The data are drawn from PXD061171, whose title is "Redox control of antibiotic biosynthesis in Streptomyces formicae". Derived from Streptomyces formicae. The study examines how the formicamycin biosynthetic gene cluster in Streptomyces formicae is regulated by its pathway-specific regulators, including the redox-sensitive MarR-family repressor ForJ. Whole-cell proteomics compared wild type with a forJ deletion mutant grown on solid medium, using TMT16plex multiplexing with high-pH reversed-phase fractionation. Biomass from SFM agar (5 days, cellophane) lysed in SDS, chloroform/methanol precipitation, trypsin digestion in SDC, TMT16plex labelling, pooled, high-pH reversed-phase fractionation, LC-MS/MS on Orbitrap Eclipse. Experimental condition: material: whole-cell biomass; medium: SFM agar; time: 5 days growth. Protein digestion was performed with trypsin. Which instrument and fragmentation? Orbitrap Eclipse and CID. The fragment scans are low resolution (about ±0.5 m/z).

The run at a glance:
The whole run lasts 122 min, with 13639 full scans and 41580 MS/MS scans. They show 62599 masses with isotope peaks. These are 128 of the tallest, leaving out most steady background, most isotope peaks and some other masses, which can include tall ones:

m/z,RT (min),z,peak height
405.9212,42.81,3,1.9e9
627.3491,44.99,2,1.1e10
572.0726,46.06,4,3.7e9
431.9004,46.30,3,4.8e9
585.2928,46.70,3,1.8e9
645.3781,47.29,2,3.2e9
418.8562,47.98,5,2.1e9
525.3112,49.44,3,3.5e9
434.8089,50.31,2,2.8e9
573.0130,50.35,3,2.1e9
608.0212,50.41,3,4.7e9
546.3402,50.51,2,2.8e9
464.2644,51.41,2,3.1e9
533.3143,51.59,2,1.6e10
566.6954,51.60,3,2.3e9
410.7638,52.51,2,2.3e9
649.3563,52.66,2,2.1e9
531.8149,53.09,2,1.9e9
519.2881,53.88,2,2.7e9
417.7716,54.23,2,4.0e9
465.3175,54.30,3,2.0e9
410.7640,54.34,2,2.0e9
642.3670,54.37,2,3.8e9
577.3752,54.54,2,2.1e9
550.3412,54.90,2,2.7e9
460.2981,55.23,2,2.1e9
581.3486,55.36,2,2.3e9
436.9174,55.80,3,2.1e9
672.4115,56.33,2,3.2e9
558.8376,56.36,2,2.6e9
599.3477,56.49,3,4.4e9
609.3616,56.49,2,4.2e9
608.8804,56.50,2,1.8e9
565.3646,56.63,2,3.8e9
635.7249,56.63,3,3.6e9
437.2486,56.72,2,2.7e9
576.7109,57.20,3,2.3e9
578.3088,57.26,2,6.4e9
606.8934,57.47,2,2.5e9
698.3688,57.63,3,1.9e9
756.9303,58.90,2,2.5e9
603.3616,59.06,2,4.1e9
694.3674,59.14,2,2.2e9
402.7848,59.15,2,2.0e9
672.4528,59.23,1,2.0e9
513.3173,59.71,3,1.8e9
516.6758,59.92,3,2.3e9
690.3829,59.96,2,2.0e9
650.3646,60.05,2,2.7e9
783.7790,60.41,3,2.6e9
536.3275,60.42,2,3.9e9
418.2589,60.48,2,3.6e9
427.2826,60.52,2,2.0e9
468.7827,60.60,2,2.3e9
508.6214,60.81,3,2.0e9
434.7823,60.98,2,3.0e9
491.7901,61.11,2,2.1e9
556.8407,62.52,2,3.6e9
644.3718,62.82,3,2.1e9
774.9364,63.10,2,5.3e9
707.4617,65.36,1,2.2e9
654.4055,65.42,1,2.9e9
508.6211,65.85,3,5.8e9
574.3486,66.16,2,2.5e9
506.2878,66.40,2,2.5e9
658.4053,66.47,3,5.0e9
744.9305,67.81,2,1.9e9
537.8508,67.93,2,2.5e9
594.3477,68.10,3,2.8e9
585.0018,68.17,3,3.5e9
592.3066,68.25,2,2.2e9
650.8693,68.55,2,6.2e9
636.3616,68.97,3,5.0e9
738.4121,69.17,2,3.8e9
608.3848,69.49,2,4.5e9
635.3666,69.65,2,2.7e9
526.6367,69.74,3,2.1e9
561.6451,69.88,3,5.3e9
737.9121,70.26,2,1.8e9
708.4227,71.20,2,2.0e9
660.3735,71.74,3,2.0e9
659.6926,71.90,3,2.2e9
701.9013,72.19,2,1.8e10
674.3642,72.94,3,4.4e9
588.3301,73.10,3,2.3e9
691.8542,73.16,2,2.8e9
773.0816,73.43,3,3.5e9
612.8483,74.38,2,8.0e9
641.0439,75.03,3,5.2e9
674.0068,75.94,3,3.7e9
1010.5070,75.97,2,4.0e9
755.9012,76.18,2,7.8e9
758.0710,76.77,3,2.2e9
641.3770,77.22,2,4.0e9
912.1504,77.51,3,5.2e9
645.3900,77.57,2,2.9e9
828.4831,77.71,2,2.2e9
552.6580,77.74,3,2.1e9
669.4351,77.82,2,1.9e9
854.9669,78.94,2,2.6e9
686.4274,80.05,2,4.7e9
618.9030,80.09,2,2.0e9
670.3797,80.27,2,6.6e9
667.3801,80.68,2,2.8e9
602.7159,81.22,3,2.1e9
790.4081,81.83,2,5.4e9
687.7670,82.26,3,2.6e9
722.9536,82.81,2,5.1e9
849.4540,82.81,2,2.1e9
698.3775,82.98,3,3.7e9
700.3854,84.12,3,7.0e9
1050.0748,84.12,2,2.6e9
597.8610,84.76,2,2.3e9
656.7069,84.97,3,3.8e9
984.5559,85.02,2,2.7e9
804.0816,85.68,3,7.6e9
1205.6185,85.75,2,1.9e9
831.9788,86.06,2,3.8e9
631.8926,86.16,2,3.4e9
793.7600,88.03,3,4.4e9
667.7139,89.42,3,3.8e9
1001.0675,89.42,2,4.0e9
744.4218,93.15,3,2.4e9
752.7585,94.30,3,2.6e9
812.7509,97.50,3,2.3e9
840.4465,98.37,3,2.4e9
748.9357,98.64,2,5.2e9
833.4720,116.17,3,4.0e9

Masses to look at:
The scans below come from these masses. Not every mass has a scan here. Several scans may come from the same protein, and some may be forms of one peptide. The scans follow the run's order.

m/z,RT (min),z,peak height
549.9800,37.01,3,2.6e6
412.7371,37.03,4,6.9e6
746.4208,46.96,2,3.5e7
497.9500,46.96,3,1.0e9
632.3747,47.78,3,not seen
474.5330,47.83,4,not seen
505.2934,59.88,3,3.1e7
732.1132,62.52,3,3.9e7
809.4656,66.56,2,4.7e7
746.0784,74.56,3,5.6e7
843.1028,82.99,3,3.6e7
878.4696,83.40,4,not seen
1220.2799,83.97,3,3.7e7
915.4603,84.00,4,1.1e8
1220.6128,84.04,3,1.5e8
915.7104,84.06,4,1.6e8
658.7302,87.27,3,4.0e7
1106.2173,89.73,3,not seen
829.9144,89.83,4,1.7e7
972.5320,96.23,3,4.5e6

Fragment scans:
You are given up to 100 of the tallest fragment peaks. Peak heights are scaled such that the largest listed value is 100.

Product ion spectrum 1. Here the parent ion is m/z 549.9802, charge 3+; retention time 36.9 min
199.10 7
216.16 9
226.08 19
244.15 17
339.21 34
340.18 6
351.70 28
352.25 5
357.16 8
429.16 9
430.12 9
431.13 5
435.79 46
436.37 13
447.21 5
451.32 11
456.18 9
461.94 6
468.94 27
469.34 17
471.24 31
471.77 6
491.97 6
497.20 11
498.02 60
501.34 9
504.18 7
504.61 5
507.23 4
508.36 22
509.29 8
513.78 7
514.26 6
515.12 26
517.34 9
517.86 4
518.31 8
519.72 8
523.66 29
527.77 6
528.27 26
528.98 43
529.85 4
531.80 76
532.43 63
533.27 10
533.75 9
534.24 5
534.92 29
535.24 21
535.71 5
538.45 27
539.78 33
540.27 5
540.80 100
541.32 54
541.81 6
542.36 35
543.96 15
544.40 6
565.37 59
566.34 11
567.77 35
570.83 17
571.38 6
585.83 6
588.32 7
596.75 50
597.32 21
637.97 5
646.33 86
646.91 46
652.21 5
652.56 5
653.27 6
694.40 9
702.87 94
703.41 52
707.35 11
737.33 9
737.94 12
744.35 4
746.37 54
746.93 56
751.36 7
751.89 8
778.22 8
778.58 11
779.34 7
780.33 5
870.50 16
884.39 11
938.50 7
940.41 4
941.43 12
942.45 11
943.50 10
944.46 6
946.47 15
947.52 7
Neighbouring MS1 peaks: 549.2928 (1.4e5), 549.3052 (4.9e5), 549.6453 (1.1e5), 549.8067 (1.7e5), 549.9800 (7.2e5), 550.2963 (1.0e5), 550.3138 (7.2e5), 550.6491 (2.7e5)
Fragment matches: 216.16 = a3, 226.08 = b3-H2O or y1++, 244.15 = b3, 339.21 = b4-H2O, 351.70 = y4++, 357.16 = b4, 435.79 = y6++, 451.32 = y1, 456.18 = b5, 471.24 = y7++, 498.02 = y12+++, 508.36 = y2, 509.29 = y2 13C, 539.78 = y8++, 565.37 = y3, 566.34 = y3 13C, 570.83 = b12++, 596.75 = y9++, 646.33 = y10++, 702.87 = y11++, 707.35 = b7, 746.37 = y12++, 778.58 = b8, 870.50 = y6, 941.43 = y7, 946.47 = b10, 947.52 = b10 13C
Top hit: GVSIVNHAPAHGGK(+304.21)
Assignment confidence: 0.99
Other contenders: -

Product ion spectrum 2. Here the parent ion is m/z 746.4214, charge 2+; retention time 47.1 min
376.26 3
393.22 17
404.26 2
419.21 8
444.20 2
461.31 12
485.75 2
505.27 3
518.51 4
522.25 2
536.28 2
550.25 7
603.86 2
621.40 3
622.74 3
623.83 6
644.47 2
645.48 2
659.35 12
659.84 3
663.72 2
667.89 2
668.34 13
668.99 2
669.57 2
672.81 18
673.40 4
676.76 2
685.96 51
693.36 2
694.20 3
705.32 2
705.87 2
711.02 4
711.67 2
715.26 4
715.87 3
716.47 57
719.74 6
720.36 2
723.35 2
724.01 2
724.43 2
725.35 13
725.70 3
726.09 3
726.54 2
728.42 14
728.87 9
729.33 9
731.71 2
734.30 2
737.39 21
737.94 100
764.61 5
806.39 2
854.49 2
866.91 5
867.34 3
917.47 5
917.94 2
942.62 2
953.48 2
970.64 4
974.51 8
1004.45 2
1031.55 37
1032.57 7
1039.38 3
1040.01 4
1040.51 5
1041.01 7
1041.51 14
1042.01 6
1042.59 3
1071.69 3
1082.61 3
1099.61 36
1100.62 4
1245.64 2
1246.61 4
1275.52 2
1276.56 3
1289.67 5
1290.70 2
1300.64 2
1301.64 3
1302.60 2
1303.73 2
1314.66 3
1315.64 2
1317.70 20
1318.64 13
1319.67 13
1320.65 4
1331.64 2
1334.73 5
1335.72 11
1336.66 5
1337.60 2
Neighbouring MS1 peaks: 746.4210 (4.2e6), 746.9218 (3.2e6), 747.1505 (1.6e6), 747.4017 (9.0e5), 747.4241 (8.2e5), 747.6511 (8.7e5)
Fragment matches: 376.26 = y3-NH3, 393.22 = y3, 461.31 = b1, 505.27 = y4-NH3, 522.25 = y4, 621.40 = y5, 659.35 = b10++, 668.34 = b4-H2O, 725.35 = b5-H2O, 737.39 = prec-H2O++, 970.64 = b7, 974.51 = y9, 1031.55 = y10, 1032.57 = y10 13C, 1082.61 = b8-NH3, 1099.61 = b8, 1100.62 = b8 13C, 1246.61 = b9, 1317.70 = b10, 1318.64 = b10 13C
Top hit: (+304.21)-RGPAGQVEFAR
Assignment confidence: 0.99
Other contenders: -

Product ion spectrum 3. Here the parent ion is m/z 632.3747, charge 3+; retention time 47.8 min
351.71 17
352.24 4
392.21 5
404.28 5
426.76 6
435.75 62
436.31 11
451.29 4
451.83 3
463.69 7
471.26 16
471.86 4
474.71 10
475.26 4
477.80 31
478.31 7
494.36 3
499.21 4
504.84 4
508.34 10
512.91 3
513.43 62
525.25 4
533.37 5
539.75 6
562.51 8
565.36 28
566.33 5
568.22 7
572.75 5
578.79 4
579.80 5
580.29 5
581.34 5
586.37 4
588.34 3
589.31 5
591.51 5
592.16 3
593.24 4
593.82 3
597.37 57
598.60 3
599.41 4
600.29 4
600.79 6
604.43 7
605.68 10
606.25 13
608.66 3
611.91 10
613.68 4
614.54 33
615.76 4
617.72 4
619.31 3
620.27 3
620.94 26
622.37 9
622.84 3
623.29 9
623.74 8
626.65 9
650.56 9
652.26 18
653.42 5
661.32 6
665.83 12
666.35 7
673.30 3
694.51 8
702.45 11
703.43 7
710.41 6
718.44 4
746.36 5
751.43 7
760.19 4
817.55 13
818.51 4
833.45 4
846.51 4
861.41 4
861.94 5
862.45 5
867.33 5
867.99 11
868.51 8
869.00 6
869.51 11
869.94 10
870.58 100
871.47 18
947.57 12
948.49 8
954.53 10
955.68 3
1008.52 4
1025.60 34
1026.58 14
Compared with scan 1, the neutral mass is about 247.18 Da heavier. Shared peaks include scan 1's y1, y2, y3, y4++, y6, y6++ and y7++. Shifted by that mass: scan 1's b4 to 604.43 (b3 here), b7 to 954.53 (b6 here), b8 to 1025.60 (b7 here).
Fragment matches: 351.71 = y4++, 404.28 = b1, 435.75 = y6++, 451.29 = y1, 471.26 = y7++, 477.80 = b6++, 508.34 = y2, 513.43 = b7++, 565.36 = y3, 566.33 = y3 13C, 586.37 = b3-H2O, 604.43 = b3, 626.65 = prec-H2O+++, 665.83 = b10++, 702.45 = y4, 817.55 = b5, 818.51 = b5 13C, 870.58 = y6, 871.47 = y6 13C, 954.53 = b6, 955.68 = b6 13C, 1025.60 = b7, 1026.58 = b7 13C
Top hit: (+304.21)-VSIVNHAPAHGGK(+304.21)
Assignment confidence: 0.99
Other contenders: -

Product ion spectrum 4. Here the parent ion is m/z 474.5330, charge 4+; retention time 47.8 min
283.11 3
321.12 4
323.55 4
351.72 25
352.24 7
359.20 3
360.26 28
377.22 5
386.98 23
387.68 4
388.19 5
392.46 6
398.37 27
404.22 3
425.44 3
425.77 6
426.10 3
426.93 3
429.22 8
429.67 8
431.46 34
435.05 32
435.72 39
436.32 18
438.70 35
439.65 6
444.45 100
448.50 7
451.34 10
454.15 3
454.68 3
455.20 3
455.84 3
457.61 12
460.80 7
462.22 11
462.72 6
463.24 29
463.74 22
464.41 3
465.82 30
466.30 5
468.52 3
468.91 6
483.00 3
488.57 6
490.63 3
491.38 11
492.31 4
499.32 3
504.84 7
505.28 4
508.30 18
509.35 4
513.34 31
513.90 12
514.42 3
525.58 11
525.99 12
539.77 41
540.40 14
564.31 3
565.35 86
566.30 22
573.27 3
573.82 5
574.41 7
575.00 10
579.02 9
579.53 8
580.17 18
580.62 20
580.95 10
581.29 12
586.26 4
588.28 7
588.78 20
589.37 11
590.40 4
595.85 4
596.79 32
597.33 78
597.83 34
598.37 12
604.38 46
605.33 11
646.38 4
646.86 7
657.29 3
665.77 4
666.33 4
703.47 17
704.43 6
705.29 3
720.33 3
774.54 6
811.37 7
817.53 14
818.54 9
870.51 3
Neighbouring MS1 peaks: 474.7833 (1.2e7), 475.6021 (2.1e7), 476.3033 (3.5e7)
The same neutral mass as scan 3, at another charge and at about the same time. Recurring here: that scan's b5, b7++, y1, y2, y3, y4++, y6 and y6++.
Fragment matches: 351.72 = y4++, 398.37 = y9+++, 404.22 = b1, 431.46 = y10+++, 435.72 = y6++, 444.45 = b10+++, 451.34 = y1, 491.38 = b2, 492.31 = b2 13C, 508.30 = y2, 509.35 = y2 13C, 513.34 = b7++, 539.77 = y8++, 565.35 = y3, 566.30 = y3 13C, 596.79 = y9++, 597.83 = b9++, 604.38 = b3, 605.33 = b3 13C, 703.47 = b4, 704.43 = b4 13C, 817.53 = b5, 818.54 = b5 13C, 870.51 = y6
Top hit: (+304.21)-VSIVNHAPAHGGK(+304.21)
Assignment confidence: 0.99
Other contenders: -

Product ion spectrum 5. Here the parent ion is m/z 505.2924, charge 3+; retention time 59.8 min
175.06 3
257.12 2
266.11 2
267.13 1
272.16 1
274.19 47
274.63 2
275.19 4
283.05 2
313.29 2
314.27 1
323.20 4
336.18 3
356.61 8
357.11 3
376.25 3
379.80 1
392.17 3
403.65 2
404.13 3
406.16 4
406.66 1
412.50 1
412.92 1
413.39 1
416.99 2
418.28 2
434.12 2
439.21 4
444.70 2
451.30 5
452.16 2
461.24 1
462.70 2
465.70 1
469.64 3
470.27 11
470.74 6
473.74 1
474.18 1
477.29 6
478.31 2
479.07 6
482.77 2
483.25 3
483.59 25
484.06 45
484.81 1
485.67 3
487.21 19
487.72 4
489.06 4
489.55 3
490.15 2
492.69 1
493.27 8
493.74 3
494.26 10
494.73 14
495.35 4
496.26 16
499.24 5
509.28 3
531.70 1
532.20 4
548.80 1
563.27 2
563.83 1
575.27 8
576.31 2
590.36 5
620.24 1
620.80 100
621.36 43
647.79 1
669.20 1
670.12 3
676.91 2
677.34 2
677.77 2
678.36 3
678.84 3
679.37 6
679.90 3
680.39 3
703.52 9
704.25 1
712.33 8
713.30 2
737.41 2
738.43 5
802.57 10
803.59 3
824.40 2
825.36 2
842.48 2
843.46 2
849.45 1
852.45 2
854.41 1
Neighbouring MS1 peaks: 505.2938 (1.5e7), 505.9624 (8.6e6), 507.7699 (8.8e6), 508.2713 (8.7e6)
Fragment matches: 175.06 = y1, 257.12 = y2-NH3, 274.19 = y2, 462.70 = y8++, 470.27 = b6++, 477.29 = b2, 478.31 = b2 13C, 487.21 = y4-NH3, 575.27 = y5, 576.31 = y5 13C, 590.36 = b3, 620.80 = b9++, 703.52 = b4, 712.33 = y6, 713.30 = y6 13C, 802.57 = b5, 803.59 = b5 13C
Top hit: (+304.21)-TALLVHADDVR
Assignment confidence: 0.98
Other contenders: -

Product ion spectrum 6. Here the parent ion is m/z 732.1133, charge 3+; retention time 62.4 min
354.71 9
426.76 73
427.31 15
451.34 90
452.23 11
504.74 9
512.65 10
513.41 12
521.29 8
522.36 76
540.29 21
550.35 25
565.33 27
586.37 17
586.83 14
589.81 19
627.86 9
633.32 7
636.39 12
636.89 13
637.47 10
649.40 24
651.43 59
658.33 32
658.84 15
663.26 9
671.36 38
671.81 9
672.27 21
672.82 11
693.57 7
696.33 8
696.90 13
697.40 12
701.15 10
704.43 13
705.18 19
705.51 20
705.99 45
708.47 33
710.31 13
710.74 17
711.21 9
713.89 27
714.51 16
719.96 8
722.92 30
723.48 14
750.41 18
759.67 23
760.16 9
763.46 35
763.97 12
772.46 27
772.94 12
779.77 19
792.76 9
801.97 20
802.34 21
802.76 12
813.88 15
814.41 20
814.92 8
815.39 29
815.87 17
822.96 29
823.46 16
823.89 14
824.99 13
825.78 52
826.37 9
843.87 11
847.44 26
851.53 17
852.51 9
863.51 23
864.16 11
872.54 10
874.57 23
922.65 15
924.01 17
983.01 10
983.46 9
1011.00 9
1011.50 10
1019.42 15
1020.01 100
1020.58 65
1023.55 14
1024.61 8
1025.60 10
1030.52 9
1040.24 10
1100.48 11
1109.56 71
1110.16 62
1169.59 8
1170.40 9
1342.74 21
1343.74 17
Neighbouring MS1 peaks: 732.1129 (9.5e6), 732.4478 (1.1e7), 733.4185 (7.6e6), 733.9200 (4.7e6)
Fragment matches: 426.76 = b2++ or y5++, 451.34 = y1, 452.23 = y1 13C, 512.65 = y7++, 550.35 = y2, 586.37 = b5++, 633.32 = y3-H2O, 636.89 = b6++, 651.43 = y3, 671.81 = y10++, 722.92 = b8++, 750.41 = y4, 763.46 = b9-H2O++, 772.46 = b9++, 822.96 = b10++, 851.53 = y5, 872.54 = b11++, 922.65 = y6, 1023.55 = y7, 1024.61 = y7 13C, 1169.59 = y8-NH3, 1342.74 = y10
Top hit: (+304.21)-K(+304.21)N(+0.98)GVYTATVTVK(+304.21)
Assignment confidence: 0.99
Other contenders: -

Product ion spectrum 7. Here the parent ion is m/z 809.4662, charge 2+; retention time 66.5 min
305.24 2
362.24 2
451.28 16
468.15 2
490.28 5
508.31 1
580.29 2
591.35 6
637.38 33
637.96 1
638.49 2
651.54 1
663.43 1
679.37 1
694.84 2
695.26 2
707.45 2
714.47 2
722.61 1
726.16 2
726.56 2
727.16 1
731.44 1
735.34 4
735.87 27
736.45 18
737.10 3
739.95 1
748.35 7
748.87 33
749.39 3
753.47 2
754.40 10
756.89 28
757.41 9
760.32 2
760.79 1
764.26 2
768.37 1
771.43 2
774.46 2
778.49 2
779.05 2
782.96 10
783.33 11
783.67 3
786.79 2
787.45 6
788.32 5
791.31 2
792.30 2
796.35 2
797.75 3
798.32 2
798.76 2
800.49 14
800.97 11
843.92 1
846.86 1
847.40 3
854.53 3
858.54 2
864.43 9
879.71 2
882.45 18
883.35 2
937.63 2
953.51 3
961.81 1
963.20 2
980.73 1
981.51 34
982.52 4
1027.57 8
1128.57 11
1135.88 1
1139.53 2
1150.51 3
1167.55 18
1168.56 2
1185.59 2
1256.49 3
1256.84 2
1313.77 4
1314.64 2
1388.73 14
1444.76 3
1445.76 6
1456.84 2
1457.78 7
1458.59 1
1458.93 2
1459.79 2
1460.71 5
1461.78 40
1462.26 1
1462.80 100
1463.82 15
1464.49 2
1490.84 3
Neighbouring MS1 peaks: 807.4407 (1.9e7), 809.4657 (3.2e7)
Fragment matches: 362.24 = b1, 451.28 = y1, 490.28 = b2, 591.35 = b3, 637.38 = y2, 736.45 = y3, 754.40 = b4, 800.49 = prec-H2O++, 847.40 = y4-NH3, 854.53 = a5, 864.43 = y4 or b5-H2O, 882.45 = b5, 883.35 = b5 13C, 953.51 = a6, 981.51 = b6, 982.52 = b6 13C, 1027.57 = y5, 1128.57 = y6, 1150.51 = b7-NH3, 1167.55 = b7, 1168.56 = b7 13C
Top hit: (+304.21)-GQTYQVWK(+304.21)
Assignment confidence: 0.99
Other contenders: -

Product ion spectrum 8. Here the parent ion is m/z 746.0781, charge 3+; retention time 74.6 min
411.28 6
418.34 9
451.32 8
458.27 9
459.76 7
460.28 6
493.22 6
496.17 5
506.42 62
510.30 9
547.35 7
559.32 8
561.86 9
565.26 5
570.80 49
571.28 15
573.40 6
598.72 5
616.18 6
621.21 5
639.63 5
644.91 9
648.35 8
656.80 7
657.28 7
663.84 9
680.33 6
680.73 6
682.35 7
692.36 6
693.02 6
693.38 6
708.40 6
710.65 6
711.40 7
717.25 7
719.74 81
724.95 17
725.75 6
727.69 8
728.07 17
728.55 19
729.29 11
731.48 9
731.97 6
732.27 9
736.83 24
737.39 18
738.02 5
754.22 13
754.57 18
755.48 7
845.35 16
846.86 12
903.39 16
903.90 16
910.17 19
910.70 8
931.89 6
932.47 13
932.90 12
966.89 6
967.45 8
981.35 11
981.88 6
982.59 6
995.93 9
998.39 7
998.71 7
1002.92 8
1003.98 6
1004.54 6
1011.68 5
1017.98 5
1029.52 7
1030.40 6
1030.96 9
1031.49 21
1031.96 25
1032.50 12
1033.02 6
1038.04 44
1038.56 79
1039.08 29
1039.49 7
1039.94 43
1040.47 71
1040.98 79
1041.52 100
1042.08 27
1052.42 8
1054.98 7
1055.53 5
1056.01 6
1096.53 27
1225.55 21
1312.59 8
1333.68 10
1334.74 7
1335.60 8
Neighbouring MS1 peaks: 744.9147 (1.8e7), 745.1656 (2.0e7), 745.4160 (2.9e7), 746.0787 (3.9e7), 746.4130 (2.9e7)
Fragment matches: 418.34 = b1, 506.42 = y9++, 547.35 = b2, 570.80 = y10++, 648.35 = b3, 657.28 = y6, 663.84 = y12++ or b9++, 737.39 = y7-NH3, 754.57 = y7, 755.48 = y7 13C, 845.35 = y15++, 846.86 = b12++, 903.39 = b13++, 910.17 = y16++, 967.45 = b14++, 981.35 = b6, 995.93 = b15++, 1011.68 = y9, 1031.96 = b16++, 1096.53 = b7, 1225.55 = b8
Top hit: (+304.21)-IETVYADETRPLLQGAR
Assignment confidence: 0.99
Other contenders: -

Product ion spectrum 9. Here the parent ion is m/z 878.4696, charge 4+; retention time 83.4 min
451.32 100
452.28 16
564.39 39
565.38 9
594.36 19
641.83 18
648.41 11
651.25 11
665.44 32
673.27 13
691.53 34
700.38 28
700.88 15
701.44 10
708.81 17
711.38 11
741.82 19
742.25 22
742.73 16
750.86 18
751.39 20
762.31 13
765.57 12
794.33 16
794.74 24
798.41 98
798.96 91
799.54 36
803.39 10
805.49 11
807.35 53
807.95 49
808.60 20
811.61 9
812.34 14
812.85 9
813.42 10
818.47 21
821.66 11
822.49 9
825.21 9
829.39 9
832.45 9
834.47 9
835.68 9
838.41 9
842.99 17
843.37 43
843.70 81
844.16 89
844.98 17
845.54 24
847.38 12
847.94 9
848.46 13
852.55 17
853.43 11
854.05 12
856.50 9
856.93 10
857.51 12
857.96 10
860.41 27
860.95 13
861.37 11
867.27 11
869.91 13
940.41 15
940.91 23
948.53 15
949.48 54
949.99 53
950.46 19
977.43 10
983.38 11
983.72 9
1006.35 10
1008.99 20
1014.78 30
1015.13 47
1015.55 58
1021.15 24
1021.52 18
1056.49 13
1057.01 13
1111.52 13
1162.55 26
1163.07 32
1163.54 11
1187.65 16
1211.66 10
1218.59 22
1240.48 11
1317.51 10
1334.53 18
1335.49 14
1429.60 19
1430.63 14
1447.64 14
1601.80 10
Fragment matches: 451.32 = y1, 452.28 = y1 13C, 564.39 = y2, 565.38 = y2 13C, 648.41 = y3-NH3, 665.44 = y3, 700.38 = b11++, 750.86 = b12++, 798.41 = b13-H2O++, 807.35 = b13++, 812.34 = y4, 838.41 = b5-H2O, 856.50 = b5, 949.48 = y13++, 1006.35 = y14++, 1056.49 = y15++, 1163.07 = b19++, 1187.65 = y7
Top hit: (+304.21)-HTIEAGASQTVTIPLQEDQPYDFTIK(+304.21)
Assignment confidence: 0.90
Other contenders: -

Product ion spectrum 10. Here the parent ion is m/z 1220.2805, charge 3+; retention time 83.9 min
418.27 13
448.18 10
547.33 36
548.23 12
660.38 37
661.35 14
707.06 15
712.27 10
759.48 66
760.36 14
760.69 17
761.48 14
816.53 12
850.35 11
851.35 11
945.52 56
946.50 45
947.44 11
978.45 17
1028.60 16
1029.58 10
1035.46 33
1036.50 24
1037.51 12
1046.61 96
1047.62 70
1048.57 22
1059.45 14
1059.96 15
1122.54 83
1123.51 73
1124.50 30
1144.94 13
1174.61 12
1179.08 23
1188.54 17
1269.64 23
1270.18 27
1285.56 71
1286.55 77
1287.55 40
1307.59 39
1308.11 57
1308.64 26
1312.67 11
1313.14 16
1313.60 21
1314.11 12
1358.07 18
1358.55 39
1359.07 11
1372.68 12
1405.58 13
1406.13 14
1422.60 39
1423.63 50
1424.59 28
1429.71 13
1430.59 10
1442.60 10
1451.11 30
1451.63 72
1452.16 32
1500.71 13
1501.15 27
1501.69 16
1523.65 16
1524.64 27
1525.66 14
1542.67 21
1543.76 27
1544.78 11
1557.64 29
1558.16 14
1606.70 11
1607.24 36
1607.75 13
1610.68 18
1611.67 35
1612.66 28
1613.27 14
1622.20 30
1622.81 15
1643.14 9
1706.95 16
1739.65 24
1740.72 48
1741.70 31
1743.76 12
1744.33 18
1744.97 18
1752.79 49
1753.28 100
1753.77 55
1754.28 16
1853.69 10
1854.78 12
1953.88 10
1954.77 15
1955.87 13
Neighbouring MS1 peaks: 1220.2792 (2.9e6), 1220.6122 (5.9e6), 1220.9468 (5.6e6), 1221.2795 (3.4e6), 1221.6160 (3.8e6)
Fragment matches: 418.27 = b1, 448.18 = y4, 547.33 = b2, 548.23 = b2 13C, 660.38 = b3, 661.35 = b3 13C, 759.48 = b4, 760.36 = b4 13C, 816.53 = b5, 850.35 = y7, 945.52 = b6, 978.45 = y8, 1028.60 = b7-H2O, 1029.58 = b7-H2O 13C, 1035.46 = y9, 1036.50 = y9 13C, 1046.61 = b7, 1047.62 = b7 13C, 1059.45 = y18++ or b18-H2O++, 1122.54 = y10, 1123.51 = y10 13C, 1269.64 = b21++, 1285.56 = y11, 1307.59 = y24++, 1313.14 = b22++, 1358.07 = y25++, 1372.68 = b11, 1405.58 = y12-NH3 or b24++, 1422.60 = y12, 1429.71 = b12, 1430.59 = b12 13C, 1451.11 = y27++, 1523.65 = y13, 1610.68 = y14, 1739.65 = y15, 1953.88 = y17
Top hit: (+304.21)-LELVGETPAGTGIYTIESTHYSGQC(+57.02)LEATTR
Assignment confidence: 0.99
Other contenders: -

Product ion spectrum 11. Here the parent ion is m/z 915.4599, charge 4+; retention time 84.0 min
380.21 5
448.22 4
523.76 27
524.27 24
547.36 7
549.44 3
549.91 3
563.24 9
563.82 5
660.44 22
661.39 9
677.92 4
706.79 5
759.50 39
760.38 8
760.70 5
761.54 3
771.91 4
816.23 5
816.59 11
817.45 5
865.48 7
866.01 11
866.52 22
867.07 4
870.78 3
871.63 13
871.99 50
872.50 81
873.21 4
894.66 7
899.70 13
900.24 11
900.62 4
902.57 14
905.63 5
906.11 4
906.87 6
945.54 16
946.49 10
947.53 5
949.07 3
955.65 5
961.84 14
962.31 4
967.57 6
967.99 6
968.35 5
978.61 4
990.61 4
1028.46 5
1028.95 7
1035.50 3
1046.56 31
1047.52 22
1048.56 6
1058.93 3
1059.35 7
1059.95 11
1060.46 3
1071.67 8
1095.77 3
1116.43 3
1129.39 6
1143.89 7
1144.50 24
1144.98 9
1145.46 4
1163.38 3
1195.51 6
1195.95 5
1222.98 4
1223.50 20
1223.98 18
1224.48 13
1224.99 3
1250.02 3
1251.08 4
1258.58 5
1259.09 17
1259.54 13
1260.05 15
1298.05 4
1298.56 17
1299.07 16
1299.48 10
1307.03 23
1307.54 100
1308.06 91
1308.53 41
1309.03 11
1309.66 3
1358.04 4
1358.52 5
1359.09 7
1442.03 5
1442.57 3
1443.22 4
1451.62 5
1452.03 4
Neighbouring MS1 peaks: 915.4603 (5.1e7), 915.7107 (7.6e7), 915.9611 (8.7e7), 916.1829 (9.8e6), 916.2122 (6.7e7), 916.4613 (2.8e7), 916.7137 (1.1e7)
The same neutral mass as scan 10, at another charge and at about the same time. Recurring here: that scan's b4, b5, b6, b7, y4, y8, y9 and y24++.
Fragment matches: 448.22 = y4, 547.36 = b2, 660.44 = b3, 661.39 = b3 13C, 759.50 = b4, 760.38 = b4 13C, 816.59 = b5, 817.45 = b5 13C, 871.99 = y24+++, 945.54 = b6, 946.49 = b6 13C, 978.61 = y8, 1035.50 = y9, 1046.56 = b7, 1047.52 = b7 13C, 1058.93 = y18++, 1144.50 = y20++, 1223.50 = y22++, 1259.09 = y23++, 1307.54 = y24++
Top hit: (+304.21)-LELVGETPAGTGIYTIESTHYSGQC(+57.02)LEATTR
Assignment confidence: 0.90
Other contenders: -

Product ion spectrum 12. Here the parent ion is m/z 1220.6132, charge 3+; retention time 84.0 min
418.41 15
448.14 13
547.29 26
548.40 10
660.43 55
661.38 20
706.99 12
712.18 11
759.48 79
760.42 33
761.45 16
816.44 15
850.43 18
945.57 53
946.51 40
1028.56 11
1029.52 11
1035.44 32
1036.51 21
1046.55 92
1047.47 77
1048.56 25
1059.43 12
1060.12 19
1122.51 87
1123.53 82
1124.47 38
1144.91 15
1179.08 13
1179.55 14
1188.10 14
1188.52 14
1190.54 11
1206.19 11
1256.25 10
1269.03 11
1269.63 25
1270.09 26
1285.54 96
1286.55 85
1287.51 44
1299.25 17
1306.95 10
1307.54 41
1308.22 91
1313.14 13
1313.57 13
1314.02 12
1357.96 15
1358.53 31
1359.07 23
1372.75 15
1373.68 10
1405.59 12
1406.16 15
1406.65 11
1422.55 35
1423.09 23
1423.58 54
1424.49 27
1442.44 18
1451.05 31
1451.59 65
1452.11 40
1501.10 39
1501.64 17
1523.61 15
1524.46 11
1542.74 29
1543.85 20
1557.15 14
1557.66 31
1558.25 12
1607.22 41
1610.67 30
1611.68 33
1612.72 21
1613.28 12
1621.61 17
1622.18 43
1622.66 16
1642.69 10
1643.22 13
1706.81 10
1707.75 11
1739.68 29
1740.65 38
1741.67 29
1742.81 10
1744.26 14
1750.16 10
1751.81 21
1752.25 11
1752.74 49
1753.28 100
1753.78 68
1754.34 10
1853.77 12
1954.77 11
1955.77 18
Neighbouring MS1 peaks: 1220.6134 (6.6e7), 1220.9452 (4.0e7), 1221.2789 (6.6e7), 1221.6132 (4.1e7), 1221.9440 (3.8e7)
Against scan 10, the neutral mass is about 1.00 Da heavier. Recurring here: that scan's b7, b11, b22++, y4, y7, y24++, y25++ and y27++.
Fragment matches: 418.41 = b1, 448.14 = y4, 547.29 = b2, 548.40 = b2 13C, 660.43 = b3, 661.38 = b3 13C, 706.99 = y18+++, 759.48 = b4, 760.42 = b4 13C, 816.44 = b5, 850.43 = y7, 945.57 = b6, 946.51 = b6 13C, 1028.56 = b7-H2O, 1046.55 = b7, 1047.47 = b7 13C, 1059.43 = y18++, 1123.53 = y10, 1124.47 = y10 13C, 1188.10 = b20++, 1269.03 = b21++, 1286.55 = y11, 1287.51 = y11 13C, 1307.54 = y24++, 1313.14 = b22++, 1358.53 = y25++, 1372.75 = b11, 1373.68 = b11 13C, 1406.16 = b24++, 1422.55 = y26++, 1423.58 = y12, 1424.49 = y12 13C, 1451.59 = y27++, 1501.10 = y28++, 1542.74 = b26++ or b13, 1557.66 = y29++, 1607.22 = b27++, 1611.68 = y14, 1612.72 = y14 13C, 1622.18 = y30++, 1740.65 = y15, 1741.67 = y15 13C, 1853.77 = y16, 1954.77 = y17
Top hit: (+304.21)-LELVGETPAGTGIYTIESTHYSGQ(+0.98)C(+57.02)LEATTR
Assignment confidence: 0.70
Other contenders: (+304.21)-LELVGETPAGTGIYTIESTHYSGQC(+57.02)LEATTR as its M+1 isotope [0.15]
The extra dalton could be deamidation or an isotope peak.

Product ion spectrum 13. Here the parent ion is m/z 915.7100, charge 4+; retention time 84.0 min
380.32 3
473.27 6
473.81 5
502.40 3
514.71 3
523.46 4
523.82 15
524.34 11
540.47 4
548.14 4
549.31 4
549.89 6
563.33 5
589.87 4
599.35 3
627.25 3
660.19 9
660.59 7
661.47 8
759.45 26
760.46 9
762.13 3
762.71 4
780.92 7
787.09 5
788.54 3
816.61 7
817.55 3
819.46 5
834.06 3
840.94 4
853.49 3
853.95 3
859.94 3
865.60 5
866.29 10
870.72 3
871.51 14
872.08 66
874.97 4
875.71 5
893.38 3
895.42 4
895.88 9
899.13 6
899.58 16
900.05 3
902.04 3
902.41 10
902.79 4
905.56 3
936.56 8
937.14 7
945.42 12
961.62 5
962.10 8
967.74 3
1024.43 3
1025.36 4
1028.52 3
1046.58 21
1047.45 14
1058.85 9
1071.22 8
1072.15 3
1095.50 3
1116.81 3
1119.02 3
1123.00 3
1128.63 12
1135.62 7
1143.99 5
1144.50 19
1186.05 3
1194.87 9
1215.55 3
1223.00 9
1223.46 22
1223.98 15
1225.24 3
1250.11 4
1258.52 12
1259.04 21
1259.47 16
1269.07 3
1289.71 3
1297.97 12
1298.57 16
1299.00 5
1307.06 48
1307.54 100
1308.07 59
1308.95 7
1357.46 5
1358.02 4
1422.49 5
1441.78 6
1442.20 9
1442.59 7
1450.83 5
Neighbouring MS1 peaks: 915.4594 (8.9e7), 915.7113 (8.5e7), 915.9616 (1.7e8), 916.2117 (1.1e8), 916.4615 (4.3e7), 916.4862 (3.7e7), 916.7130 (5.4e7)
Fragment matches: 523.82 = b7++, 660.19 = b3, 759.45 = b4, 760.46 = b4 13C, 816.61 = b5, 817.55 = b5 13C, 872.08 = y24+++, 945.42 = b6, 1028.52 = b7-H2O, 1046.58 = b7, 1047.45 = b7 13C, 1058.85 = y18++, 1144.50 = y20++, 1194.87 = y21++, 1223.46 = y22++, 1259.04 = y23++, 1298.57 = y24-NH3++ or y24-H2O++, 1307.54 = y24++, 1450.83 = y27++
Top hit: (+304.21)-LELVGETPAGTGIYTIESTHYSGQC(+57.02)LEATTR as its M+1 isotope
Assignment confidence: 0.90
Other contenders: -

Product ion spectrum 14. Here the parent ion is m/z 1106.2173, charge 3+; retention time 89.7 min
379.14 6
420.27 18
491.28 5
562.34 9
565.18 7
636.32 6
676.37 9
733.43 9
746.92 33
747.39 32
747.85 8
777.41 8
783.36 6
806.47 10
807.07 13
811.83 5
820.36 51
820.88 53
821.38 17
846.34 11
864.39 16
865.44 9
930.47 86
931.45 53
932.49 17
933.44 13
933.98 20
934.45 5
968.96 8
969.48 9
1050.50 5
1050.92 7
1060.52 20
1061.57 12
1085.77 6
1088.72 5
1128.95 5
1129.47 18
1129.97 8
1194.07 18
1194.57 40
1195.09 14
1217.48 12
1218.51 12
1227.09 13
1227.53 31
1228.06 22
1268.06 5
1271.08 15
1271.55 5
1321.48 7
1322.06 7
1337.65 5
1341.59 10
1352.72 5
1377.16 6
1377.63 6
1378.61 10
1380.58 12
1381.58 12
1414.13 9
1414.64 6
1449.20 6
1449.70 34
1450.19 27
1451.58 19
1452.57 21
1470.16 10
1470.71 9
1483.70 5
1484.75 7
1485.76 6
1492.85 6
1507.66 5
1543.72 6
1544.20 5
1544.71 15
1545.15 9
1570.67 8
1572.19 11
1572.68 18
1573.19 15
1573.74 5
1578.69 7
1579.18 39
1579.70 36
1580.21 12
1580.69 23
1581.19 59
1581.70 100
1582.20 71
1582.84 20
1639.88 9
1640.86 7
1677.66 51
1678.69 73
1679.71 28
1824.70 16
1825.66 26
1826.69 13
Fragment matches: 379.14 = y3, 420.27 = b1, 491.28 = b2, 562.34 = b3, 565.18 = y5, 636.32 = y6, 676.37 = b4, 746.92 = b9++, 777.41 = b5, 783.36 = y7, 820.88 = b10++, 846.34 = b6-H2O, 864.39 = b6, 865.44 = b6 13C, 930.47 = y8, 931.45 = y8 13C, 933.98 = b12++, 969.48 = b13++, 1050.50 = b14++, 1060.52 = b8, 1061.57 = b8 13C, 1129.47 = y17++, 1194.57 = b17++, 1217.48 = y11, 1227.53 = y19++, 1271.08 = y20++, 1321.48 = y21++, 1341.59 = b19++, 1378.61 = y22++, 1380.58 = y12, 1381.58 = y12 13C, 1414.13 = y23++, 1449.70 = y24++, 1451.58 = y13, 1452.57 = y13 13C, 1470.16 = b22++, 1492.85 = b9, 1572.19 = b24++, 1639.88 = b10, 1640.86 = b10 13C, 1677.66 = y15, 1824.70 = y16
Top hit: (+304.21)-DAANTSPVK(+304.21)FPEAYDGDFFAGEFGR
Assignment confidence: 0.99
Other contenders: -

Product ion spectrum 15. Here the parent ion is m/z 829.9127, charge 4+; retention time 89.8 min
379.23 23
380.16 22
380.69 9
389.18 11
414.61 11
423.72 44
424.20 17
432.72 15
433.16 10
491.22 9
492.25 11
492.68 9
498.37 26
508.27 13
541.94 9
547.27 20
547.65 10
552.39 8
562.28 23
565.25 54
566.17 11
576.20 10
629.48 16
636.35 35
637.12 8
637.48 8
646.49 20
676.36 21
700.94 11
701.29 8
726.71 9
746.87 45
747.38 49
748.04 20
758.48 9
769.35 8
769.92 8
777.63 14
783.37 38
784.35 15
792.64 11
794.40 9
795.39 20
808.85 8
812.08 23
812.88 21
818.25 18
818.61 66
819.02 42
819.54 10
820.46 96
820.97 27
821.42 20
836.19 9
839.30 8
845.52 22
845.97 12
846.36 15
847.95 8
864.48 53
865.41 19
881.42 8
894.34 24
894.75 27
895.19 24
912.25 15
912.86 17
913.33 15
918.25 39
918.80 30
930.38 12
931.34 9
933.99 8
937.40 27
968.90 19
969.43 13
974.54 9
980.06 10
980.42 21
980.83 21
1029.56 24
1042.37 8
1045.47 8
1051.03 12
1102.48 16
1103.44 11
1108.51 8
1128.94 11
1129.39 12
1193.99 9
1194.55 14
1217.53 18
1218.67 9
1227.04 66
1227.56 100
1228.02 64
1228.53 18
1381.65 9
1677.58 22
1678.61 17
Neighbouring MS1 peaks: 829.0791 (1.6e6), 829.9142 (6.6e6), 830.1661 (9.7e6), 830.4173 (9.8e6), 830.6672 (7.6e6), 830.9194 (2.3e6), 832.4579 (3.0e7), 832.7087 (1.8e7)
The same neutral mass as scan 14, in a different charge state and at about the same time. Recurring here: that scan's y3, y5, y6, y7, y8, y11, y17++ and y19++.
Fragment matches: 379.23 = y3, 491.22 = b2 or y4-NH3, 508.27 = y4, 547.27 = y5-H2O, 562.28 = b3, 565.25 = y5, 566.17 = y5 13C, 636.35 = y6, 676.36 = b4, 746.87 = b9++, 783.37 = y7, 784.35 = y7 13C, 818.61 = y19+++, 820.46 = b10++, 839.30 = y15++, 864.48 = b6, 865.41 = b6 13C, 912.86 = y16++, 930.38 = y8, 931.34 = y8 13C, 933.99 = b12++, 1045.47 = y9, 1051.03 = b14++, 1102.48 = y10, 1103.44 = y10 13C, 1108.51 = b15++, 1129.39 = y17++, 1217.53 = y11, 1218.67 = y11 13C, 1227.56 = y19++
Top hit: (+304.21)-DAANTSPVK(+304.21)FPEAYDGDFFAGEFGR
Assignment confidence: 0.99
Other contenders: -

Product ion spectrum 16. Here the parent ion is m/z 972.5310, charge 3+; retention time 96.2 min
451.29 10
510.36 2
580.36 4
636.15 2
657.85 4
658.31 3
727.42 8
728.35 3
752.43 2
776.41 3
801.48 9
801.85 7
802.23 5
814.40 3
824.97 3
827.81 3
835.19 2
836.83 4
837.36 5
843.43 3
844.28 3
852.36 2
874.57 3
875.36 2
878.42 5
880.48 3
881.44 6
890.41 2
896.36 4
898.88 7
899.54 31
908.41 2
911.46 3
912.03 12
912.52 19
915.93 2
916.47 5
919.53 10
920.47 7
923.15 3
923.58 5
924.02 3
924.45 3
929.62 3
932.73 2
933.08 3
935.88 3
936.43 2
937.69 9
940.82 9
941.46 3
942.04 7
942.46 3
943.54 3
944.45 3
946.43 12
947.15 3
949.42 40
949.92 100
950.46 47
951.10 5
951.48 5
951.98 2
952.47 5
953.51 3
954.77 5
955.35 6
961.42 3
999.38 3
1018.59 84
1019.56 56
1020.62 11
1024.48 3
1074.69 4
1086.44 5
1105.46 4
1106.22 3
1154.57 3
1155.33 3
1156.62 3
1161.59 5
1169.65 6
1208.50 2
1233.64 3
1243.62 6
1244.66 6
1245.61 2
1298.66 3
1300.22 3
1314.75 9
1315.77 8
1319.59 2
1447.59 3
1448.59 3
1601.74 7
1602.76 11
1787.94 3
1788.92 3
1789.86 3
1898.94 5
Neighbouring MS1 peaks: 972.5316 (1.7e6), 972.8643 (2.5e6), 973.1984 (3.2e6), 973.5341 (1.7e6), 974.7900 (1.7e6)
Fragment matches: 451.29 = y1, 580.36 = y2, 657.85 = b10++, 727.42 = y3, 728.35 = y3 13C, 801.48 = y10++, 874.57 = y4, 919.53 = b6, 920.47 = b6 13C, 940.82 = y13-H2O++ or y13-NH3++, 949.92 = y13++, 1018.59 = b7, 1019.56 = b7 13C, 1161.59 = y6, 1243.62 = b9, 1314.75 = b10, 1315.77 = b10 13C, 1601.74 = y10
Top hit: (+304.21)-VTLTEAVPQAPNQTWTFFEK(+304.21)
Assignment confidence: 0.99
Other contenders: -

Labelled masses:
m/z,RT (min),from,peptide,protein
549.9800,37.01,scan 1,GVSIVNHAPAHGGK(+304.21),Cytochrome (A0A291QJP6)
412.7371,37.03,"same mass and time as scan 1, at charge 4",GVSIVNHAPAHGGK(+304.21),Cytochrome (A0A291QJP6)
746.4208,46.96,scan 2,(+304.21)-RGPAGQVEFAR,Cytochrome (A0A291QJP6)
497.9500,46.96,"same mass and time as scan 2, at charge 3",(+304.21)-RGPAGQVEFAR,Cytochrome (A0A291QJP6)
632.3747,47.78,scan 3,(+304.21)-VSIVNHAPAHGGK(+304.21),Cytochrome (A0A291QJP6)
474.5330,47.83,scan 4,(+304.21)-VSIVNHAPAHGGK(+304.21),Cytochrome (A0A291QJP6)
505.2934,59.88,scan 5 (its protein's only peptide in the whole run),(+304.21)-TALLVHADDVR,Phosphatidylinositol 3-and 4-kinase (A0A291Q4U3) (rests on one peptide)
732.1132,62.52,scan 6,(+304.21)-K(+304.21)N(+0.98)GVYTATVTVK(+304.21),Cytochrome (A0A291QJP6)
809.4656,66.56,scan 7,(+304.21)-GQTYQVWK(+304.21),Uncharacterized protein (A0A291QGE9)
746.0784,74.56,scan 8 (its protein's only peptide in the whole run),(+304.21)-IETVYADETRPLLQGAR,mtnA (rests on one peptide)
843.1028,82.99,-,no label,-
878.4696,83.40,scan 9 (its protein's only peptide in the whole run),(+304.21)-HTIEAGASQTVTIPLQEDQPYDFTIK(+304.21),Thioester domain-containing protein (A0A291Q8F9) (rests on one peptide)
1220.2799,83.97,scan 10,(+304.21)-LELVGETPAGTGIYTIESTHYSGQC(+57.02)LEATTR,Uncharacterized protein (A0A291QGE9)
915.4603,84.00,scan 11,(+304.21)-LELVGETPAGTGIYTIESTHYSGQC(+57.02)LEATTR,Uncharacterized protein (A0A291QGE9)
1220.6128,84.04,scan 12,(+304.21)-LELVGETPAGTGIYTIESTHYSGQ(+0.98)C(+57.02)LEATTR (uncertain),Uncharacterized protein (A0A291QGE9)
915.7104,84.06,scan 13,(+304.21)-LELVGETPAGTGIYTIESTHYSGQC(+57.02)LEATTR as its M+1 isotope,Uncharacterized protein (A0A291QGE9)
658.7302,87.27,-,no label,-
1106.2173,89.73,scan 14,(+304.21)-DAANTSPVK(+304.21)FPEAYDGDFFAGEFGR,Cytochrome (A0A291QJP6)
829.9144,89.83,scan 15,(+304.21)-DAANTSPVK(+304.21)FPEAYDGDFFAGEFGR,Cytochrome (A0A291QJP6)
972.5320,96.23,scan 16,(+304.21)-VTLTEAVPQAPNQTWTFFEK(+304.21),Uncharacterized protein (A0A291QGE9)

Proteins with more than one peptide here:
- Scans 1, 2, 3, 4, 6, 14 and 15: 5 peptides of Cytochrome (KY5_6931, A0A291QJP6). These scans cover residues 314-324, 409-433, 555-566 and 705-718 of its 821 residues.
- Scans 7, 10, 11, 12, 13 and 16: 3 peptides of Uncharacterized protein (KY5_5610, A0A291QGE9). These scans cover residues 34-72 and 120-139 of its 140 residues.